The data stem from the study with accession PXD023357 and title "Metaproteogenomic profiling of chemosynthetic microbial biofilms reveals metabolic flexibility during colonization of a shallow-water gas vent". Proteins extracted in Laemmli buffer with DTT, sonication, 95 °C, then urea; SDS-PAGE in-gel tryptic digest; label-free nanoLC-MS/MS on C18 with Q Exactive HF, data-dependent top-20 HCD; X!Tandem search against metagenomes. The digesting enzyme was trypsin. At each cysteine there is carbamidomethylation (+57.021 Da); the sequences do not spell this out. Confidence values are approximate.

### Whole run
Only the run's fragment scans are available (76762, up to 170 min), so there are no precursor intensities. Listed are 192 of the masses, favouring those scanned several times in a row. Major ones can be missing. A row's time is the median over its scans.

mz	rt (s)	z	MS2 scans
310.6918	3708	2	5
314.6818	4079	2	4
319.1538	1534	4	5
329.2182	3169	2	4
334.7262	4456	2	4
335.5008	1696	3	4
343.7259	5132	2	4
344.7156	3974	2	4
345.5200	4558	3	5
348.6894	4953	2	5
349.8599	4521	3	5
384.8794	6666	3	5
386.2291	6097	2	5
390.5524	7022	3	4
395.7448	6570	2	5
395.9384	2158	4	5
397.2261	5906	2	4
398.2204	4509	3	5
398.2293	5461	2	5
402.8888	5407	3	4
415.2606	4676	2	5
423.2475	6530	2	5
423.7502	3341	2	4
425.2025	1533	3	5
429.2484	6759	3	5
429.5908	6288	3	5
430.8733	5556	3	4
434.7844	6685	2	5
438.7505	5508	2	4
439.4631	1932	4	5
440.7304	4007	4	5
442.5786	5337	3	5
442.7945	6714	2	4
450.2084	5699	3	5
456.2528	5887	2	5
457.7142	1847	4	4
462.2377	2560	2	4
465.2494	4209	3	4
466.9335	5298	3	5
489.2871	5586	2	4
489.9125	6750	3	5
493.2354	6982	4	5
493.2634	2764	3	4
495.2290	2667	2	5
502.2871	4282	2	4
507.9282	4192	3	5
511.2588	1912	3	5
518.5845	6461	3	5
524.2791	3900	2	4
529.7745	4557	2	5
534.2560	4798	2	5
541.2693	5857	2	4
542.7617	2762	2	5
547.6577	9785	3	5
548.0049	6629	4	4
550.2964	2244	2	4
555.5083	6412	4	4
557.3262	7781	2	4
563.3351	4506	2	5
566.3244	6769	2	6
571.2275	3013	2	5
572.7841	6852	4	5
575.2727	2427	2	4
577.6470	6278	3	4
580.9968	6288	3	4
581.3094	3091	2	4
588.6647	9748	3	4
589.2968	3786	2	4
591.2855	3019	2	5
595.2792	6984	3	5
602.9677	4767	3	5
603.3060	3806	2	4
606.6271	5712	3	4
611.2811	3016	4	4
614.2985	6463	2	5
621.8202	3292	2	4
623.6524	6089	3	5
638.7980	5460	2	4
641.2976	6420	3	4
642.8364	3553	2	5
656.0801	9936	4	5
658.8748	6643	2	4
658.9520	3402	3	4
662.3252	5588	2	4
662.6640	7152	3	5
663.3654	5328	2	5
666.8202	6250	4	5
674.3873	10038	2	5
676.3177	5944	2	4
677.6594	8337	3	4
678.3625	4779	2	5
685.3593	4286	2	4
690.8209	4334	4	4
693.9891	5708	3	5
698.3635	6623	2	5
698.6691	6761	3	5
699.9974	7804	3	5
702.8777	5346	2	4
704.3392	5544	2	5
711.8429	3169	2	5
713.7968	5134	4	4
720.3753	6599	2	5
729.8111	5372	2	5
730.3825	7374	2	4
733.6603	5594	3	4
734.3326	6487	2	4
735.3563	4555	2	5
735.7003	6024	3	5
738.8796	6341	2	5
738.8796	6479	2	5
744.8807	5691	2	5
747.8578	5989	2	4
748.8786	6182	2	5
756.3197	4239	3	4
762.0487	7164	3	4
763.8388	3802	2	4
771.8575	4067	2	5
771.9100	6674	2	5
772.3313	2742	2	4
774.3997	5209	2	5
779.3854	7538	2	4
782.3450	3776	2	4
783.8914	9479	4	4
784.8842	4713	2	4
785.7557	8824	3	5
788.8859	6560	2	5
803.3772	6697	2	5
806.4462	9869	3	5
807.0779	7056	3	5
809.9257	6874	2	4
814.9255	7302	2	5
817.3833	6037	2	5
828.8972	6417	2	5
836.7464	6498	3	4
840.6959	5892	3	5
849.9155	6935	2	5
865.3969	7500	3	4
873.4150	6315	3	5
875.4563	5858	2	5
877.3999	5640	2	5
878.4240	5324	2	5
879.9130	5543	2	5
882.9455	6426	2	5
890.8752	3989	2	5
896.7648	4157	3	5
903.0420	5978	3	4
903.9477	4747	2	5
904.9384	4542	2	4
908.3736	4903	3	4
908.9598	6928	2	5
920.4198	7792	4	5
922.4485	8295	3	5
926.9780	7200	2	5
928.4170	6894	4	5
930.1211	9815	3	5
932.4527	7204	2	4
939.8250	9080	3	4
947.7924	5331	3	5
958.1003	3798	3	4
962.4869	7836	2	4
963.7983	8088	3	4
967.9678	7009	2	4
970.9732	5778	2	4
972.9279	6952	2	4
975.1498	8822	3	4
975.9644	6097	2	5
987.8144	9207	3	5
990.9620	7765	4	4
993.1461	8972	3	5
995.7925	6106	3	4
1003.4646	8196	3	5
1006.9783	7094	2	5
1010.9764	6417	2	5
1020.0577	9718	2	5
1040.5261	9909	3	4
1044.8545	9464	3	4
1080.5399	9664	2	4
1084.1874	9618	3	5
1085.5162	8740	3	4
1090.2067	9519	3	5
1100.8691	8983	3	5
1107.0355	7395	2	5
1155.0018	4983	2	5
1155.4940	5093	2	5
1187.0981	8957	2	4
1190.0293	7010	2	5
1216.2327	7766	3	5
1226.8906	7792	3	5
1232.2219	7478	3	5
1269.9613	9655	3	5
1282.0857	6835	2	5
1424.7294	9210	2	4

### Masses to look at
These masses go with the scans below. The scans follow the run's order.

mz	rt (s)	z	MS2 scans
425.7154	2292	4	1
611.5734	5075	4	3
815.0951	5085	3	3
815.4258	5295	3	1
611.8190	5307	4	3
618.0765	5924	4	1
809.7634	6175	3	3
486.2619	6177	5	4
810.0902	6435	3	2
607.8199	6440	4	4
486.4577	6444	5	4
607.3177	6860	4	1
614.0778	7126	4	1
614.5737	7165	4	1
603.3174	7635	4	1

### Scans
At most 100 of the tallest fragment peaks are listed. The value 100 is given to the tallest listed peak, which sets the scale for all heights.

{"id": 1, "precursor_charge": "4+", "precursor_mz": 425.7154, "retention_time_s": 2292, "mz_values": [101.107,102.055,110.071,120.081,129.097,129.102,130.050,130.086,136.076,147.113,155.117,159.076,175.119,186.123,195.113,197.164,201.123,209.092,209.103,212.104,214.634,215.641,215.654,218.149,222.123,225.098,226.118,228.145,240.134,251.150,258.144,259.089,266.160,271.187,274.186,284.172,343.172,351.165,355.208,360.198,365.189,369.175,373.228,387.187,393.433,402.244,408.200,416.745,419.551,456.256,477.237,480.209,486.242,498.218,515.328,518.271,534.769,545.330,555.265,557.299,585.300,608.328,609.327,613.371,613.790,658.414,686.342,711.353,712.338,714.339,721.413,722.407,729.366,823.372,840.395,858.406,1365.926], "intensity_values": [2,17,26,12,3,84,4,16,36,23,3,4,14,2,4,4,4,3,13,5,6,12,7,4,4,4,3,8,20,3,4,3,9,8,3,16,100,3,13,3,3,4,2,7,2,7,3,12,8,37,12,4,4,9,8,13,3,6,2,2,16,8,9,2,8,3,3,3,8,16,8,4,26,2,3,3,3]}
Best hit: RADIEEKEPNYAHK, probability 99%
Assignments: immonium K 101.11, immonium E 102.06, immonium H 110.07, y1-H2O 129.10, y1-NH3 130.09, immonium Y 136.08, y1 147.11, int. AH 209.10, int. PN 212.10, b2 228.15, int. EK-H2O 240.13, int. EK 258.14, y2-H2O 266.16, y2 284.17, b3 343.17, y3 355.21, y6(2+) 365.19, int. EEK-H2O 369.18, int. EEK 387.19, b4 456.26, b8-H2O(2+) 477.24, b8(2+) 486.24, y4 518.27, b9(2+) 534.77, a5 557.30, b5 585.30, y10-H2O(2+) 613.79, a6 686.34, y6-NH3 712.34, b6 714.34, y6 729.37, y7-H2O 840.40, y7 858.41

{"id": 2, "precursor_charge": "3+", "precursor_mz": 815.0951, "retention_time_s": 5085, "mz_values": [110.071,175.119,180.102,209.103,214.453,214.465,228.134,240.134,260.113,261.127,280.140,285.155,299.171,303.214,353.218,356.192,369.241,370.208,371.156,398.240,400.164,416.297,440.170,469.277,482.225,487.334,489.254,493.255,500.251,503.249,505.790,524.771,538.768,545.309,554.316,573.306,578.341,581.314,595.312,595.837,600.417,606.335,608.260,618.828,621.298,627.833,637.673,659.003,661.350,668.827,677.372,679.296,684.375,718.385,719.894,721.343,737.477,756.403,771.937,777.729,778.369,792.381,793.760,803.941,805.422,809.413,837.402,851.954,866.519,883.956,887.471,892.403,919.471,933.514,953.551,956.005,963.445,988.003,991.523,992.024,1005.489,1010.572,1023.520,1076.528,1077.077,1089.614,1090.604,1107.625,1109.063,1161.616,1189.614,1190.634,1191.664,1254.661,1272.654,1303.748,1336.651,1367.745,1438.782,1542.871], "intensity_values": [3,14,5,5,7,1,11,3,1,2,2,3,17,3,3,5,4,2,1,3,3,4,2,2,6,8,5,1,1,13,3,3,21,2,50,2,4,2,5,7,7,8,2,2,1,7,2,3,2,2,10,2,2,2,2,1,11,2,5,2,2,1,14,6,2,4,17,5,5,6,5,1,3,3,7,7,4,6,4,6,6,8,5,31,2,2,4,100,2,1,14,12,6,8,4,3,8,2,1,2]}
Best hit: INAVAHACPAALM(+15.99)PGSEHLALKR, probability 99%
Assignments: immonium H 110.07, y1 175.12, int. AH 209.10, b2 228.13, int. PAA 240.13, int. LM(+15.99) 261.13, int. AHA 280.14, int. NAV 285.16, b3 299.17, y2 303.21, int. PAAL 353.22, int. NAVA 356.19, y6(2+) 369.24, int. PGSE 371.16, b4 398.24, int. ACPA 400.16, y3 416.30, int. AHAC 440.17, b5 469.28, y4 487.33, int. PAALM(+15.99) 500.25, b10(2+) 503.25, y9(2+) 505.79, b11(2+) 538.77, y10-H2O(2+) 545.31, y10(2+) 554.32, a6 578.34, b12(2+) 595.31, y11-CH4SO(2+) 595.84, y5 600.42, b6 606.34, y11-H2O(2+) 618.83, int. PGSEHL 621.30, y11(2+) 627.83, b13(2+) 668.83, b7 677.37, y12(2+) 684.38, y13(2+) 719.89, y6 737.48, y15-CH4SO(2+) 771.94, precursor-CH4SO(3+) 793.76, y15(2+) 803.94, precursor-NH3(3+) 809.41, b8 837.40, y16-CH4SO(2+) 851.95, y7 866.52, y16(2+) 883.96, y17-CH4SO(2+) 887.47, y17(2+) 919.47, y8 953.55, y18-CH4SO(2+) 956.01, y18(2+) 988.00, y19-CH4SO(2+) 991.52, y19-CH4SO(2+) iso1 992.02, b10 1005.49, y9 1010.57, y19(2+) 1023.52, b11 1076.53, y10-H2O 1089.61, y10-NH3 1090.60, y10 1107.63, a12 1161.62, b12 1189.61, y11 1254.66, b13-CH4SO 1272.65, y12-CH4SO 1303.75, b13 1336.65, y12 1367.75, y13 1438.78, y15-CH4SO 1542.87

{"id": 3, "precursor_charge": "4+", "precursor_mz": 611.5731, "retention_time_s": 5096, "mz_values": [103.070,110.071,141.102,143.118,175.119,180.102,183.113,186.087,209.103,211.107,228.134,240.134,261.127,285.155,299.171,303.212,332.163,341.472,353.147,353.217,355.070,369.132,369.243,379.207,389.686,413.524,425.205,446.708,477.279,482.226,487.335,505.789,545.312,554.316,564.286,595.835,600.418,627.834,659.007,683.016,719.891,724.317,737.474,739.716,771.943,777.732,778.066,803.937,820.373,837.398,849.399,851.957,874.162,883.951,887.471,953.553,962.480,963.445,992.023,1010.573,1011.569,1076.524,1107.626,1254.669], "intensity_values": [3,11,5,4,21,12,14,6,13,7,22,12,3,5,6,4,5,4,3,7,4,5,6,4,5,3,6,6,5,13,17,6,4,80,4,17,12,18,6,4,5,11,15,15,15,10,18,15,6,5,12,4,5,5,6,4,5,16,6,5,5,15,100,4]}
The same neutral mass as scan 2, at another charge and at about the same time. The peaks in common include scan 2's y9(2+), y10, y10(2+), y11, y11(2+), y13(2+), y15(2+) and y16(2+).
Best hit: INAVAHACPAALM(+15.99)PGSEHLALKR, probability 99%
Assignments: immonium H 110.07, y1 175.12, int. NA 186.09, int. AH 209.10, b2-NH3 211.11, b2 228.13, int. PAA 240.13, int. LM(+15.99) 261.13, int. NAV 285.16, b3 299.17, y2 303.21, int. ALM(+15.99) 332.16, int. PAAL 353.22, int. HAC 369.13, y6(2+) 369.24, int. AVAH 379.21, y8(2+) 477.28, y4 487.34, y9(2+) 505.79, y10-H2O(2+) 545.31, y10(2+) 554.32, y11-CH4SO(2+) 595.84, y5 600.42, y11(2+) 627.83, y18(3+) 659.01, y13(2+) 719.89, y6 737.47, y15-CH4SO(2+) 771.94, y15(2+) 803.94, b8-NH3 820.37, b8 837.40, y16-CH4SO(2+) 851.96, y16(2+) 883.95, y8 953.55, y9 1010.57, y9 iso1 1011.57, b11 1076.52, y10 1107.63, y11 1254.67

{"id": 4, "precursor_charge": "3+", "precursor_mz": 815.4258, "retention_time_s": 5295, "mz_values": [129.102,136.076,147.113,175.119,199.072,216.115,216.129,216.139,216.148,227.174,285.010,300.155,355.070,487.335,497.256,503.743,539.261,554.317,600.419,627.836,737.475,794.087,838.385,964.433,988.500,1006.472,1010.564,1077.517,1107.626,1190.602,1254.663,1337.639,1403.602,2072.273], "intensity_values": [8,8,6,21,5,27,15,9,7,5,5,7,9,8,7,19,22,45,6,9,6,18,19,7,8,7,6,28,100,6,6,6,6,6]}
Compared with scan 2, the neutral mass is about 0.99 Da heavier. The peaks in common include scan 2's y1, y4, y5, y6, y10, y10(2+), y11 and y11(2+). Shifted by that mass, divided by the ion's charge: that scan's b3 to 300.16, b8 to 838.39, b10 to 1006.47, b10(2+) to 503.74, b11 to 1077.52.
Best hit: IN(+0.98)AVAHACPAALM(+15.99)PGSEHLALKR, probability 95%
Assignments: y1 175.12, b3 300.16, y4 487.34, b10(2+) 503.74, b11(2+) 539.26, y10(2+) 554.32, y5 600.42, y11(2+) 627.84, y6 737.48, precursor-CH4SO(3+) 794.09, b8 838.39, b10 1006.47, b11 1077.52, y10 1107.63, b12 1190.60, y11 1254.66, b13 1337.64

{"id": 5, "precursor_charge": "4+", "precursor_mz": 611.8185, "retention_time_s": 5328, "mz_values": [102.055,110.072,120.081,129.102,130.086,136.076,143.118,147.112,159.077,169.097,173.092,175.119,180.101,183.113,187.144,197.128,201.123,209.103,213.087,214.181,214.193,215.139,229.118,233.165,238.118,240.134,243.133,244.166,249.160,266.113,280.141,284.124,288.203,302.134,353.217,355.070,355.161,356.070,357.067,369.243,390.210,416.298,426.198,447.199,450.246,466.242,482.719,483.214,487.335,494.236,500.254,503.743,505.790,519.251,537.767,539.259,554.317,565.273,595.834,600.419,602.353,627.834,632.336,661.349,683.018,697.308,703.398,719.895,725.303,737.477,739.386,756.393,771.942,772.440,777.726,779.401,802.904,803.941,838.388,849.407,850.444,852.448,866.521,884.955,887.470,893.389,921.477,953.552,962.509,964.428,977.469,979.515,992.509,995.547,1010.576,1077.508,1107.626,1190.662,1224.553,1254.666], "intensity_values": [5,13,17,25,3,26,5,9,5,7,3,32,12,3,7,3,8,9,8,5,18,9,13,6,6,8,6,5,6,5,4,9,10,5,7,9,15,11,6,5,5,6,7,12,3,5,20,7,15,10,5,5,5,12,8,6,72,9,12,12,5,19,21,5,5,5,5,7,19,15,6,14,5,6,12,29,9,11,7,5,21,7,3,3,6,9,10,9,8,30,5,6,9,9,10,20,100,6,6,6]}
Same neutral mass as scan 4, in a different charge state. The peaks in common include scan 4's y1, y4, y5, y6, y10, y10(2+), y11 and y11(2+).
Best hit: IN(+0.98)AVAHACPAALM(+15.99)PGSEHLALKR, probability 98%
Assignments: immonium E 102.06, immonium H 110.07, y1 175.12, a2 201.12, b2 229.12, int. PAA 240.13, int. AHA 280.14, int. PAAL 353.22, y6(2+) 369.24, y3 416.30, y4 487.34, int. PAALM(+15.99) 500.25, b10(2+) 503.74, y9(2+) 505.79, b11(2+) 539.26, y10(2+) 554.32, y11-CH4SO(2+) 595.83, y5 600.42, y11(2+) 627.83, y13(2+) 719.90, y6 737.48, y21(3+) 739.39, y15-CH4SO(2+) 771.94, y15-CH4SO(2+) iso1 772.44, y22(3+) 777.73, y15(2+) 803.94, b8 838.39, y7 866.52, y8 953.55, y9 1010.58, b11 1077.51, y10 1107.63, y11-CH4SO 1190.66, y11 1254.67

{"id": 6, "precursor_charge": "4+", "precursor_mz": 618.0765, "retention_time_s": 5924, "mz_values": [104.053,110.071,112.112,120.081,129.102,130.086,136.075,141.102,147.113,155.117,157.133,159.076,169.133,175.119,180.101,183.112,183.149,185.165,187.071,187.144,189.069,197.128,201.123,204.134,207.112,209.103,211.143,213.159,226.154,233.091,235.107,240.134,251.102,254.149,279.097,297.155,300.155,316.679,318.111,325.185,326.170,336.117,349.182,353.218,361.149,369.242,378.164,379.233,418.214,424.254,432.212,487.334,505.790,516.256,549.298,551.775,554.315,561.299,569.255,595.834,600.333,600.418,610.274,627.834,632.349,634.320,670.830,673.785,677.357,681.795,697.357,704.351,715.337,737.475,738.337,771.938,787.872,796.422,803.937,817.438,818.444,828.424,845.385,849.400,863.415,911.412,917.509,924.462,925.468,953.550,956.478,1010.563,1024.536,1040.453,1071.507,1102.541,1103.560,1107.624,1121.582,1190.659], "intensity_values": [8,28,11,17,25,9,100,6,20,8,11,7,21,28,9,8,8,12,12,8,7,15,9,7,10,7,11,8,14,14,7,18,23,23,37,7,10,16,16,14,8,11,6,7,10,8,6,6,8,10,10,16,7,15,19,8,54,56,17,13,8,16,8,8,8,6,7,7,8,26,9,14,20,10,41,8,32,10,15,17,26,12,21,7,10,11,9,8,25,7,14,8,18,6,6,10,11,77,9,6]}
Relative to scan 2, this peptide measures about 26.01 Da heavier. Recurring here: scan 2's y6(2+), y8, y9, y9(2+), y10, y10(2+), y11(2+) and y15(2+). Moved by the same mass: scan 2's b2 to 254.15, b3 to 325.19, b4 to 424.25, b6 to 632.35, b8 to 863.42.
Best hit: (+26.02)-INAVAHACPAALM(+15.99)PGSEHLALKR, probability 80%
Assignments: immonium M 104.05, immonium H 110.07, a1 112.11, y1 175.12, a2 226.15, int. PAA 240.13, b2 254.15, b6(2+) 316.68, b3 325.19, int. PAAL 353.22, y6(2+) 369.24, b4 424.25, b8(2+) 432.21, y4 487.33, y9(2+) 505.79, b10(2+) 516.26, b11(2+) 551.78, y10(2+) 554.32, y11-CH4SO(2+) 595.83, y5 600.42, y11(2+) 627.83, b6 632.35, y6 737.48, y15-CH4SO(2+) 771.94, y15(2+) 803.94, b8 863.42, y8 953.55, y9 1010.56, b11 1102.54, y10 1107.62, y11-CH4SO 1190.66

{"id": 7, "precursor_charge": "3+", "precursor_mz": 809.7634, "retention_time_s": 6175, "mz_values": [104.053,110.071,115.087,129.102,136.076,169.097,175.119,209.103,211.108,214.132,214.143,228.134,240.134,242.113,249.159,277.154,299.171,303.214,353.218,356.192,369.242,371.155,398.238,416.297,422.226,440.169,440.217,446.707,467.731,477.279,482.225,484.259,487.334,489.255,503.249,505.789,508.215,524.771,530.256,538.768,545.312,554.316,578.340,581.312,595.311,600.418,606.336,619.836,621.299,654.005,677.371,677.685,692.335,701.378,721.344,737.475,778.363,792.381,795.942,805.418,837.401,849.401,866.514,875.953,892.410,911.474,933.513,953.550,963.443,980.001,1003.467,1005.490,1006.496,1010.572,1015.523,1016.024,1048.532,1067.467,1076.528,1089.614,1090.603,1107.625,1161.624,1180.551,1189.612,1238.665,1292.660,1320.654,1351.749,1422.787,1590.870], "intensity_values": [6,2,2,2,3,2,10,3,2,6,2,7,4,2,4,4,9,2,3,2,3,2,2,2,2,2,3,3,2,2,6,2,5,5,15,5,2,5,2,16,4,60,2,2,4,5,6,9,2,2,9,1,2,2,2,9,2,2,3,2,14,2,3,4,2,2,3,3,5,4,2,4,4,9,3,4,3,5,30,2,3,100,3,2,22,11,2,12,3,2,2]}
Against scan 3, the neutral mass is about 15.99 Da lighter. Recurring here: that scan's y6, y6(2+), y8, y8(2+), y9, y9(2+), y10 and y10(2+). Moved by the same mass, divided by the ion's charge: that scan's y11 to 1238.67, y11(2+) to 619.84, y15(2+) to 795.94, y16(2+) to 875.95.
Best hit: INAVAHACPAALMPGSEHLALKR, probability 99%
Assignments: immonium M 104.05, immonium H 110.07, int. PA 169.10, y1 175.12, int. AH 209.10, b2-NH3 211.11, b2 228.13, int. PAA 240.13, int. PGS 242.11, b3 299.17, y2 303.21, int. PAAL 353.22, int. NAVA 356.19, y6(2+) 369.24, int. PGSE 371.16, b4 398.24, y3 416.30, int. AHAC 440.17, b9(2+) 467.73, y8(2+) 477.28, int. PAALM 484.26, y4 487.33, b10(2+) 503.25, y9(2+) 505.79, int. PGSEH 508.22, b11-NH3(2+) 530.26, b11(2+) 538.77, y10-H2O(2+) 545.31, y10(2+) 554.32, a6 578.34, int. PAALMP 581.31, b12(2+) 595.31, y5 600.42, b6 606.34, y11(2+) 619.84, int. PGSEHL 621.30, b7 677.37, y6 737.48, y15(2+) 795.94, b8 837.40, y7 866.51, y16(2+) 875.95, y17(2+) 911.47, y8 953.55, y18(2+) 980.00, b10 1005.49, b20(2+) 1006.50, y9 1010.57, y19(2+) 1015.52, y19(2+) iso1 1016.02, a11 1048.53, b11 1076.53, y10-H2O 1089.61, y10-NH3 1090.60, y10 1107.63, a12 1161.62, b12 1189.61, y11 1238.67, a13 1292.66, b13 1320.65, y12 1351.75, y13 1422.79, y15 1590.87

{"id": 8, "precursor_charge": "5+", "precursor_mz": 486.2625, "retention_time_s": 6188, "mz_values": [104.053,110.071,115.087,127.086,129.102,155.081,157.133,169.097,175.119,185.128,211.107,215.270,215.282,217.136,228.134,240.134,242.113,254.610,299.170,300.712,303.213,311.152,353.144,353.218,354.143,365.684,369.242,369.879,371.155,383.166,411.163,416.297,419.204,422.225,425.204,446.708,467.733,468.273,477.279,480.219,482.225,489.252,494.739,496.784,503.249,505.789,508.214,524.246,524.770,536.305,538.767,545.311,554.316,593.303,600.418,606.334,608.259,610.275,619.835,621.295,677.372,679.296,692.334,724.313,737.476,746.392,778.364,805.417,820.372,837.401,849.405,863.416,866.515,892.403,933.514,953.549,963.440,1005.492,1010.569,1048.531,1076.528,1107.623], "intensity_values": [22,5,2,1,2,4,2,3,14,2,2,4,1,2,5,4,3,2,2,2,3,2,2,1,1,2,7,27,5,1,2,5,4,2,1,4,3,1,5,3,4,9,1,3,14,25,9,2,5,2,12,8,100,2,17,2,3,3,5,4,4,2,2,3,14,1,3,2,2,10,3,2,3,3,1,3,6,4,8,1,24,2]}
The same neutral mass as scan 7, in a different charge state and at about the same time. Shared peaks include scan 7's y7, y8, y8(2+), y9, y9(2+), y10, y10(2+) and y11(2+).
Best hit: INAVAHACPAALMPGSEHLALKR, probability 99%
Assignments: immonium M 104.05, immonium H 110.07, int. PG-CO 127.09, int. PG 155.08, int. AL-CO 157.13, int. PA 169.10, y1 175.12, int. AL 185.13, b2-NH3 211.11, b2 228.13, int. PAA 240.13, int. PGS 242.11, b3 299.17, y5(2+) 300.71, y2 303.21, int. PAAL 353.22, int. SEH 354.14, y6(2+) 369.24, y10(3+) 369.88, int. PGSE 371.16, int. GSEH 411.16, y3 416.30, b8(2+) 419.20, b9(2+) 467.73, y8-H2O(2+) 468.27, y8(2+) 477.28, b10-NH3(2+) 494.74, y9-H2O(2+) 496.78, b10(2+) 503.25, y9(2+) 505.79, int. PGSEH 508.21, b11(2+) 538.77, y10-H2O(2+) 545.31, y10(2+) 554.32, y5 600.42, b6 606.33, y11(2+) 619.84, int. PGSEHL 621.30, b7 677.37, y6 737.48, b8-NH3 820.37, b8 837.40, y7 866.52, y8 953.55, b10 1005.49, y9 1010.57, a11 1048.53, b11 1076.53, y10 1107.62

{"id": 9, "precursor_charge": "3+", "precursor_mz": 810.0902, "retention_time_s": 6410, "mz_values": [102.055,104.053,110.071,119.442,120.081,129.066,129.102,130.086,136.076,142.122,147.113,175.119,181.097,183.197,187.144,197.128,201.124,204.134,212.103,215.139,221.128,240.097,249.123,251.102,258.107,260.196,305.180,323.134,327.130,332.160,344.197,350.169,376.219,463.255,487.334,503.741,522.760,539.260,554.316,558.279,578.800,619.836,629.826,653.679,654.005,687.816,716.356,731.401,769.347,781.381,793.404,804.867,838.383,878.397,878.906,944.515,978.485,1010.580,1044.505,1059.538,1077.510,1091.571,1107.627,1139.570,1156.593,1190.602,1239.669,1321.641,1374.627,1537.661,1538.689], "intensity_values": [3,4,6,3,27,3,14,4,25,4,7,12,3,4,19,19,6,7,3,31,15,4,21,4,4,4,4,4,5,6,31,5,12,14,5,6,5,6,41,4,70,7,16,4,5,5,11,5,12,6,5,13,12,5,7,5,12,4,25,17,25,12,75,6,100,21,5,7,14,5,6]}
Compared with scan 8, the neutral mass is about 0.97 Da heavier. The peaks in common include scan 8's y1, y9, y10, y10(2+) and y11(2+). Moved by the same mass, divided by the ion's charge: scan 8's b8 to 838.38, b10(2+) to 503.74, b11 to 1077.51, b11(2+) to 539.26.
Best hit: IN(+0.98)AVAHACPAALMPGSEHLALKR, probability 85%
Assignments: immonium E 102.06, immonium M 104.05, immonium H 110.07, y1 175.12, a2 201.12, y4 487.33, b10(2+) 503.74, b11(2+) 539.26, y10(2+) 554.32, y11(2+) 619.84, b8 838.38, y9 1010.58, b11 1077.51, y21-H2O(2+) 1091.57, y10 1107.63, b12 1190.60, b13 1321.64

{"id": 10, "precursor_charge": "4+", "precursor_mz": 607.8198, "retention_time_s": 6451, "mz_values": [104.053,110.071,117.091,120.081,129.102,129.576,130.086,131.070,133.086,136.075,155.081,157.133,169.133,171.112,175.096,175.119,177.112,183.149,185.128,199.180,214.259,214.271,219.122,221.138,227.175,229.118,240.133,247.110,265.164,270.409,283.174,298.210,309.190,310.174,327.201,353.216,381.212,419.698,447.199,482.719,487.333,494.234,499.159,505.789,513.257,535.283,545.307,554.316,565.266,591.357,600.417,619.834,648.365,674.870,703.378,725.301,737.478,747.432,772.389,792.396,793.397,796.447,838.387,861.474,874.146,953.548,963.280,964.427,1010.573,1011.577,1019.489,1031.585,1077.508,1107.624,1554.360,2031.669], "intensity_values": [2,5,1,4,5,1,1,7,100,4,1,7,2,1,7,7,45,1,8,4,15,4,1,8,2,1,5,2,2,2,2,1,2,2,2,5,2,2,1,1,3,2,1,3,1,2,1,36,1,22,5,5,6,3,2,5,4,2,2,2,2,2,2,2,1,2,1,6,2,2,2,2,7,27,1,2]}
Same neutral mass as scan 9, at another charge. Shared peaks include scan 9's b8, b11, y1, y4, y9, y10, y10(2+) and y11(2+).
Best hit: IN(+0.98)AVAHACPAALMPGSEHLALKR, probability 98%
Assignments: immonium M 104.05, immonium H 110.07, y1 175.12, b2 229.12, int. PAA 240.13, int. LAL 298.21, int. PAAL 353.22, b4-H2O 381.21, b8(2+) 419.70, y4 487.33, y9(2+) 505.79, y10-H2O(2+) 545.31, y10(2+) 554.32, y5 600.42, y11(2+) 619.83, y13-NH3(2+) 703.38, y6 737.48, y22(3+) 772.39, b8 838.39, y8 953.55, y9 1010.57, y9 iso1 1011.58, b11 1077.51, y10 1107.62

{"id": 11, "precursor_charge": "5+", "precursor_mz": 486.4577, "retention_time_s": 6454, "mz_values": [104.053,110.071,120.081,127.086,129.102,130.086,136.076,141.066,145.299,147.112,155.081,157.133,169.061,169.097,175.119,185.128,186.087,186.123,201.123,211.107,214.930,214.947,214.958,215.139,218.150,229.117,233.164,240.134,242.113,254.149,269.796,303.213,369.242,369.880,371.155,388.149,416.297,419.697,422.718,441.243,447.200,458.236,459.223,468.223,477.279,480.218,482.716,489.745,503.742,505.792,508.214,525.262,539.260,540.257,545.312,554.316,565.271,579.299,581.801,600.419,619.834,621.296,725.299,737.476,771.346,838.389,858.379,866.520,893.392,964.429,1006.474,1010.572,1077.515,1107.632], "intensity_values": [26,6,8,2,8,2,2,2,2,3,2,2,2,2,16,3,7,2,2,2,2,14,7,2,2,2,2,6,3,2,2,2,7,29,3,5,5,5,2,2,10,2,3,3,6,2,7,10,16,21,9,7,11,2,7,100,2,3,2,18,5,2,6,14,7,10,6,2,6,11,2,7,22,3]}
Same neutral mass as scan 10, at another charge and at about the same time. The peaks in common include that scan's y1, y5, y6, y9, y9(2+), y10, y10(2+) and y11(2+).
Best hit: IN(+0.98)AVAHACPAALMPGSEHLALKR, probability 95%
Assignments: immonium M 104.05, immonium H 110.07, int. PG-CO 127.09, int. PG 155.08, int. AL-CO 157.13, int. PA 169.10, y1 175.12, int. AL 185.13, a2 201.12, b2-H2O 211.11, b2 229.12, int. PAA 240.13, int. PGS 242.11, y2 303.21, y6(2+) 369.24, y10(3+) 369.88, int. PGSE 371.16, y3 416.30, b8(2+) 419.70, b9(2+) 468.22, y8(2+) 477.28, b10(2+) 503.74, y9(2+) 505.79, int. PGSEH 508.21, b11(2+) 539.26, y10-H2O(2+) 545.31, y10(2+) 554.32, y5 600.42, y11(2+) 619.83, int. PGSEHL 621.30, y6 737.48, b8 838.39, y7 866.52, b10 1006.47, y9 1010.57, b11 1077.52, y10 1107.63

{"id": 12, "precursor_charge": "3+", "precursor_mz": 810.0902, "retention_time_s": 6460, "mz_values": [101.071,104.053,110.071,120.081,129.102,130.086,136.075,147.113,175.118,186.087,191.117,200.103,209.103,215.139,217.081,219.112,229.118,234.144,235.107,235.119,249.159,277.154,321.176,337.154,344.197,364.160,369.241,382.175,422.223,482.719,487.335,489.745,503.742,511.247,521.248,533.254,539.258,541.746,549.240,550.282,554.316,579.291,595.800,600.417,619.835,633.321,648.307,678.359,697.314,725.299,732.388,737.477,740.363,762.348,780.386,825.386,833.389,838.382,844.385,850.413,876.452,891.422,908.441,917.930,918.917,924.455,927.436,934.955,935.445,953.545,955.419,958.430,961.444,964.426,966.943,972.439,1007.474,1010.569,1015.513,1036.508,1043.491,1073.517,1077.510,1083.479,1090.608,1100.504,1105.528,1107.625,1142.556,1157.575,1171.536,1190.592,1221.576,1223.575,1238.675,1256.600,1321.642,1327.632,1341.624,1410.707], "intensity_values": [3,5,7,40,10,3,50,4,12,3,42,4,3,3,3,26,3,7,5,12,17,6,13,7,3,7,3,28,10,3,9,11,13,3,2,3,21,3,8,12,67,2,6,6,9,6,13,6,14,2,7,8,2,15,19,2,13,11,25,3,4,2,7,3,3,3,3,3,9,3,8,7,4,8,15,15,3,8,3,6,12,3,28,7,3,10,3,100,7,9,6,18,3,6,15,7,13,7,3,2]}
Same precursor as scan 9. Shared peaks include that scan's b12, b13, y1, y4, y9, y10, y10(2+) and y11(2+).
Best hit: IN(+0.98)AVAHACPAALMPGSEHLALKR, probability 98%
Assignments: immonium M 104.05, immonium H 110.07, y1 175.12, b2 229.12, y6(2+) 369.24, y4 487.34, b10(2+) 503.74, b11(2+) 539.26, y10(2+) 554.32, b12(2+) 595.80, y5 600.42, y11(2+) 619.84, b7 678.36, y6 737.48, b8 838.38, b9 935.45, y8 953.55, y9 1010.57, y19(2+) 1015.51, b11 1077.51, y10-NH3 1090.61, y10 1107.63, b12 1190.59, y11 1238.68, b13 1321.64

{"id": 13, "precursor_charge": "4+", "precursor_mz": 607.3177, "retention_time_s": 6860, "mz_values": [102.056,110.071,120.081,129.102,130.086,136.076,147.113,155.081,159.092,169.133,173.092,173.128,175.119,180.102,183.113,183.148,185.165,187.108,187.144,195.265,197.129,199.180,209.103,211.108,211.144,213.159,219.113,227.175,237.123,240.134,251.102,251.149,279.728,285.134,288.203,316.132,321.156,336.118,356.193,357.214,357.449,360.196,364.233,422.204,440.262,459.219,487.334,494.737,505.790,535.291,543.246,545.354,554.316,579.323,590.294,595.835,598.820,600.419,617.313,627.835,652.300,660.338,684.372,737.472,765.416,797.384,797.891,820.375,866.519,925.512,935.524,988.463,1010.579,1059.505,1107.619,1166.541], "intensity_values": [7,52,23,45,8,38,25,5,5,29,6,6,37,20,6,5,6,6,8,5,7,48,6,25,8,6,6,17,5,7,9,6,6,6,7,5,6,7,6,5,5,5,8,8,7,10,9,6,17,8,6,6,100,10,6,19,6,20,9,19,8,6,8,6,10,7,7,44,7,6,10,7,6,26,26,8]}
Against scan 3, the neutral mass is about 17.02 Da lighter. Shared peaks include scan 3's y4, y5, y6, y9, y9(2+), y10, y10(2+) and y11(2+). Moved by the same mass: scan 3's b2 to 211.11, b8 to 820.38, b11 to 1059.51.
Best hit: IN(-17.03)AVAHACPAALM(+15.99)PGSEHLALKR, probability 70%
Assignments: immonium E 102.06, immonium H 110.07, int. PG 155.08, y1 175.12, a2 183.11, int. AH 209.10, b2 211.11, int. PAA 240.13, int. HL 251.15, b9(2+) 459.22, y4 487.33, b10(2+) 494.74, y9(2+) 505.79, y10(2+) 554.32, y11-CH4SO(2+) 595.84, y5 600.42, y11(2+) 627.84, b7 660.34, y12(2+) 684.37, y6 737.47, b8 820.38, y7 866.52, b10 988.46, y9 1010.58, b11 1059.51, y10 1107.62

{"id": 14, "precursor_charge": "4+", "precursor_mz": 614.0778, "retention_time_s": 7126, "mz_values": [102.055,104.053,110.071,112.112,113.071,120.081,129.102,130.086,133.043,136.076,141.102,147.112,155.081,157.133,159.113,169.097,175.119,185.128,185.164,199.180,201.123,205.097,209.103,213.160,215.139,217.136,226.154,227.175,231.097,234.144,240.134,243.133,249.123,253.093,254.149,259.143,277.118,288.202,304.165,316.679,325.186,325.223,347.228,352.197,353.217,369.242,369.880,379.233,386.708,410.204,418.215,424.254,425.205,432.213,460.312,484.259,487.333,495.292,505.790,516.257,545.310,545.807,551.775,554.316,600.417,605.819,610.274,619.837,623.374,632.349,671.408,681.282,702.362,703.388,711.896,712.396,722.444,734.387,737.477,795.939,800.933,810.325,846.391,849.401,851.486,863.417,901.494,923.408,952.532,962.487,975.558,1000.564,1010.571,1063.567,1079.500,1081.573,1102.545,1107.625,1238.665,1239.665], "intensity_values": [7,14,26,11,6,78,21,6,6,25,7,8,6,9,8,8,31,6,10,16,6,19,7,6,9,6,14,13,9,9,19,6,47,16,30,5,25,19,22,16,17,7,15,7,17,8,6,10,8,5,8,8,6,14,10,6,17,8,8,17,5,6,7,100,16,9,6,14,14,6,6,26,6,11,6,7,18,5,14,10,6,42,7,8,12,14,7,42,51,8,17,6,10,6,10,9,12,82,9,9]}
Against scan 8, this peptide measures about 26.01 Da heavier. Recurring here: that scan's y6, y6(2+), y9, y9(2+), y10, y10(2+), y10(3+) and y11(2+). Moved by the same mass, divided by the ion's charge: scan 8's b6 to 632.35, b7 to 703.39, b8 to 863.42, b8(2+) to 432.21, b10(2+) to 516.26.
Best hit: (+26.02)-INAVAHACPAALMPGSEHLALKR, probability 70%
Assignments: immonium E 102.06, immonium M 104.05, immonium H 110.07, a1 112.11, immonium C(cam) 133.04, y1 175.12, a2 226.15, int. PAA 240.13, b2 254.15, b6(2+) 316.68, b3 325.19, b7(2+) 352.20, int. PAAL 353.22, y6(2+) 369.24, y10(3+) 369.88, b4 424.25, b8(2+) 432.21, int. PAALM 484.26, y4 487.33, b5 495.29, y9(2+) 505.79, b10(2+) 516.26, y10-H2O(2+) 545.31, y10-NH3(2+) 545.81, b11(2+) 551.78, y10(2+) 554.32, y5 600.42, y11(2+) 619.84, b6 632.35, b7 703.39, y13(2+) 711.90, y13(2+) iso1 712.40, y6 737.48, y15(2+) 795.94, b8-NH3 846.39, b8 863.42, y9 1010.57, b11 1102.55, y10 1107.63, y11 1238.67, y11 iso1 1239.67

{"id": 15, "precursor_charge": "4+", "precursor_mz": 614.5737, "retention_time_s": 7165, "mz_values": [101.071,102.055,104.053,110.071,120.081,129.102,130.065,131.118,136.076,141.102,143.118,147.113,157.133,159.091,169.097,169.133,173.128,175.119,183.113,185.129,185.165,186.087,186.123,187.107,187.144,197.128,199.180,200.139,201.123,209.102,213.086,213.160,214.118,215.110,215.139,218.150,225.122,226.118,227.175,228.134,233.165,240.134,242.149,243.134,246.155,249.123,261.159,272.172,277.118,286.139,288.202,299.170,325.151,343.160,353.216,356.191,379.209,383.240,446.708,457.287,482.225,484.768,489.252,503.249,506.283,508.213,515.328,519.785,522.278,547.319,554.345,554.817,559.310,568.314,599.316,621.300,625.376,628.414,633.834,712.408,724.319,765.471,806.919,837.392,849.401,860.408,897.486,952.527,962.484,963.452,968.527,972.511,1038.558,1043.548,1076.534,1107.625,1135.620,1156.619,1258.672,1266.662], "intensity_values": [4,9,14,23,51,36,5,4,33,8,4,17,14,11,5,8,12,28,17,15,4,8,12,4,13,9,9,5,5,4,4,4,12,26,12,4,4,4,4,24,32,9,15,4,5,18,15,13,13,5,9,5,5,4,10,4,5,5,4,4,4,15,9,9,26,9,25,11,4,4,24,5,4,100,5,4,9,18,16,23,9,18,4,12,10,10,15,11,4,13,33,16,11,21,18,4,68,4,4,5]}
Compared with scan 8, this peptide measures about 27.99 Da heavier. Shared peaks include that scan's b2, b3, b10(2+), b11 and y1. Shifted by that mass, divided by the ion's charge: that scan's y5 to 628.41, y6 to 765.47, y6(2+) to 383.24, y9 to 1038.56, y9(2+) to 519.79.
Best hit: INAVAHACPAALMPGSEHLALK(+27.99)R, probability 85%
Assignments: immonium E 102.06, immonium M 104.05, immonium H 110.07, y1 175.12, a2 200.14, b2 228.13, int. PAA 240.13, int. AVA 242.15, b3 299.17, int. PAAL 353.22, int. NAVA 356.19, y10(3+) 379.21, y6(2+) 383.24, b10(2+) 503.25, int. PGSEH 508.21, y4 515.33, y9(2+) 519.79, y10-H2O(2+) 559.31, y10(2+) 568.31, int. PGSEHL 621.30, y5 628.41, y11(2+) 633.83, y6 765.47, y9 1038.56, b11 1076.53, y10 1135.62, y11 1266.66

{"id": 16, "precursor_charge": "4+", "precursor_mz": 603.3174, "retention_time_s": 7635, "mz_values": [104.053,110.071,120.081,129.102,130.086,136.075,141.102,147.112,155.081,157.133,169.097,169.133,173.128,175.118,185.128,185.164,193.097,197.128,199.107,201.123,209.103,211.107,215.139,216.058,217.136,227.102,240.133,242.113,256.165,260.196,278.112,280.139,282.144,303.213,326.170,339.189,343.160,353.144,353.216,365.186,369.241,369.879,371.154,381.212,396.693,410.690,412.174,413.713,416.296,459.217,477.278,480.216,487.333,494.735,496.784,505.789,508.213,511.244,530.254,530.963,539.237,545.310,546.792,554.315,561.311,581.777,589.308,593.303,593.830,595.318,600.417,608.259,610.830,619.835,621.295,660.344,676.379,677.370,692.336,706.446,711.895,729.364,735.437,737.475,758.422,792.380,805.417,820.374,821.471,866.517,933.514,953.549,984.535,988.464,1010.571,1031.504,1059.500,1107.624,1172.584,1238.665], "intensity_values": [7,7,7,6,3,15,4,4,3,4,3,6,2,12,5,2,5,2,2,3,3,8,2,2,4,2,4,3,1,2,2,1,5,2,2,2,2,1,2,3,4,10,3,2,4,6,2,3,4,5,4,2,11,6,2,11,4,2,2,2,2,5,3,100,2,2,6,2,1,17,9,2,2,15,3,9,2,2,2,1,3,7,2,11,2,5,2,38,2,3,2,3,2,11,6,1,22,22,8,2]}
Against scan 7, this peptide measures about 17.03 Da lighter. The peaks in common include that scan's y8, y8(2+), y9, y9(2+), y10, y10(2+), y11 and y11(2+). Shifted by that mass: scan 7's b2 to 211.11, b3 to 282.14, b4 to 381.21, b6 to 589.31, b7 to 660.34.
Best hit: IN(-17.03)AVAHACPAALMPGSEHLALKR, probability 75%
Assignments: immonium M 104.05, immonium H 110.07, int. PA-CO 141.10, int. PG 155.08, int. AL-CO 157.13, int. PA 169.10, y1 175.12, int. AL 185.13, b2-H2O 193.10, int. AH 209.10, b2 211.11, int. PAA 240.13, int. PGS 242.11, int. AAL 256.17, int. AHA 280.14, b3 282.14, y2 303.21, a4 353.22, y6(2+) 369.24, y10(3+) 369.88, int. PGSE 371.15, b4 381.21, b8(2+) 410.69, y3 416.30, b9(2+) 459.22, y8(2+) 477.28, y4 487.33, b10(2+) 494.74, y9-H2O(2+) 496.78, y9(2+) 505.79, int. PGSEH 508.21, b11(2+) 530.25, y15(3+) 530.96, y10-H2O(2+) 545.31, y10(2+) 554.32, a6 561.31, b6 589.31, y5 600.42, y11-H2O(2+) 610.83, y11(2+) 619.84, int. PGSEHL 621.30, b7 660.34, y12(2+) 676.38, y13(2+) 711.90, y6 737.48, a8 792.38, b8 820.37, y7 866.52, y8 953.55, b10 988.46, y9 1010.57, a11 1031.50, b11 1059.50, y10 1107.62, b12 1172.58, y11 1238.67

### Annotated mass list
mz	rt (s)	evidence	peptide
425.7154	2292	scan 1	RADIEEKEPNYAHK
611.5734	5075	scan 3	INAVAHACPAALM(+15.99)PGSEHLALKR
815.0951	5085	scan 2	INAVAHACPAALM(+15.99)PGSEHLALKR
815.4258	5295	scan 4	IN(+0.98)AVAHACPAALM(+15.99)PGSEHLALKR
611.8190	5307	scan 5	IN(+0.98)AVAHACPAALM(+15.99)PGSEHLALKR
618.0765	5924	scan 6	(+26.02)-INAVAHACPAALM(+15.99)PGSEHLALKR (uncertain)
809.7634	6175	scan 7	INAVAHACPAALMPGSEHLALKR
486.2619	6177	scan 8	INAVAHACPAALMPGSEHLALKR
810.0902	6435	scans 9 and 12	IN(+0.98)AVAHACPAALMPGSEHLALKR
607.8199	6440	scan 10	IN(+0.98)AVAHACPAALMPGSEHLALKR
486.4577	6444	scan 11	IN(+0.98)AVAHACPAALMPGSEHLALKR
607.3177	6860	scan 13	IN(-17.03)AVAHACPAALM(+15.99)PGSEHLALKR (uncertain)
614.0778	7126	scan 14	(+26.02)-INAVAHACPAALMPGSEHLALKR (uncertain)
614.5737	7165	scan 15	INAVAHACPAALMPGSEHLALK(+27.99)R
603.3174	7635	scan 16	IN(-17.03)AVAHACPAALMPGSEHLALKR (uncertain)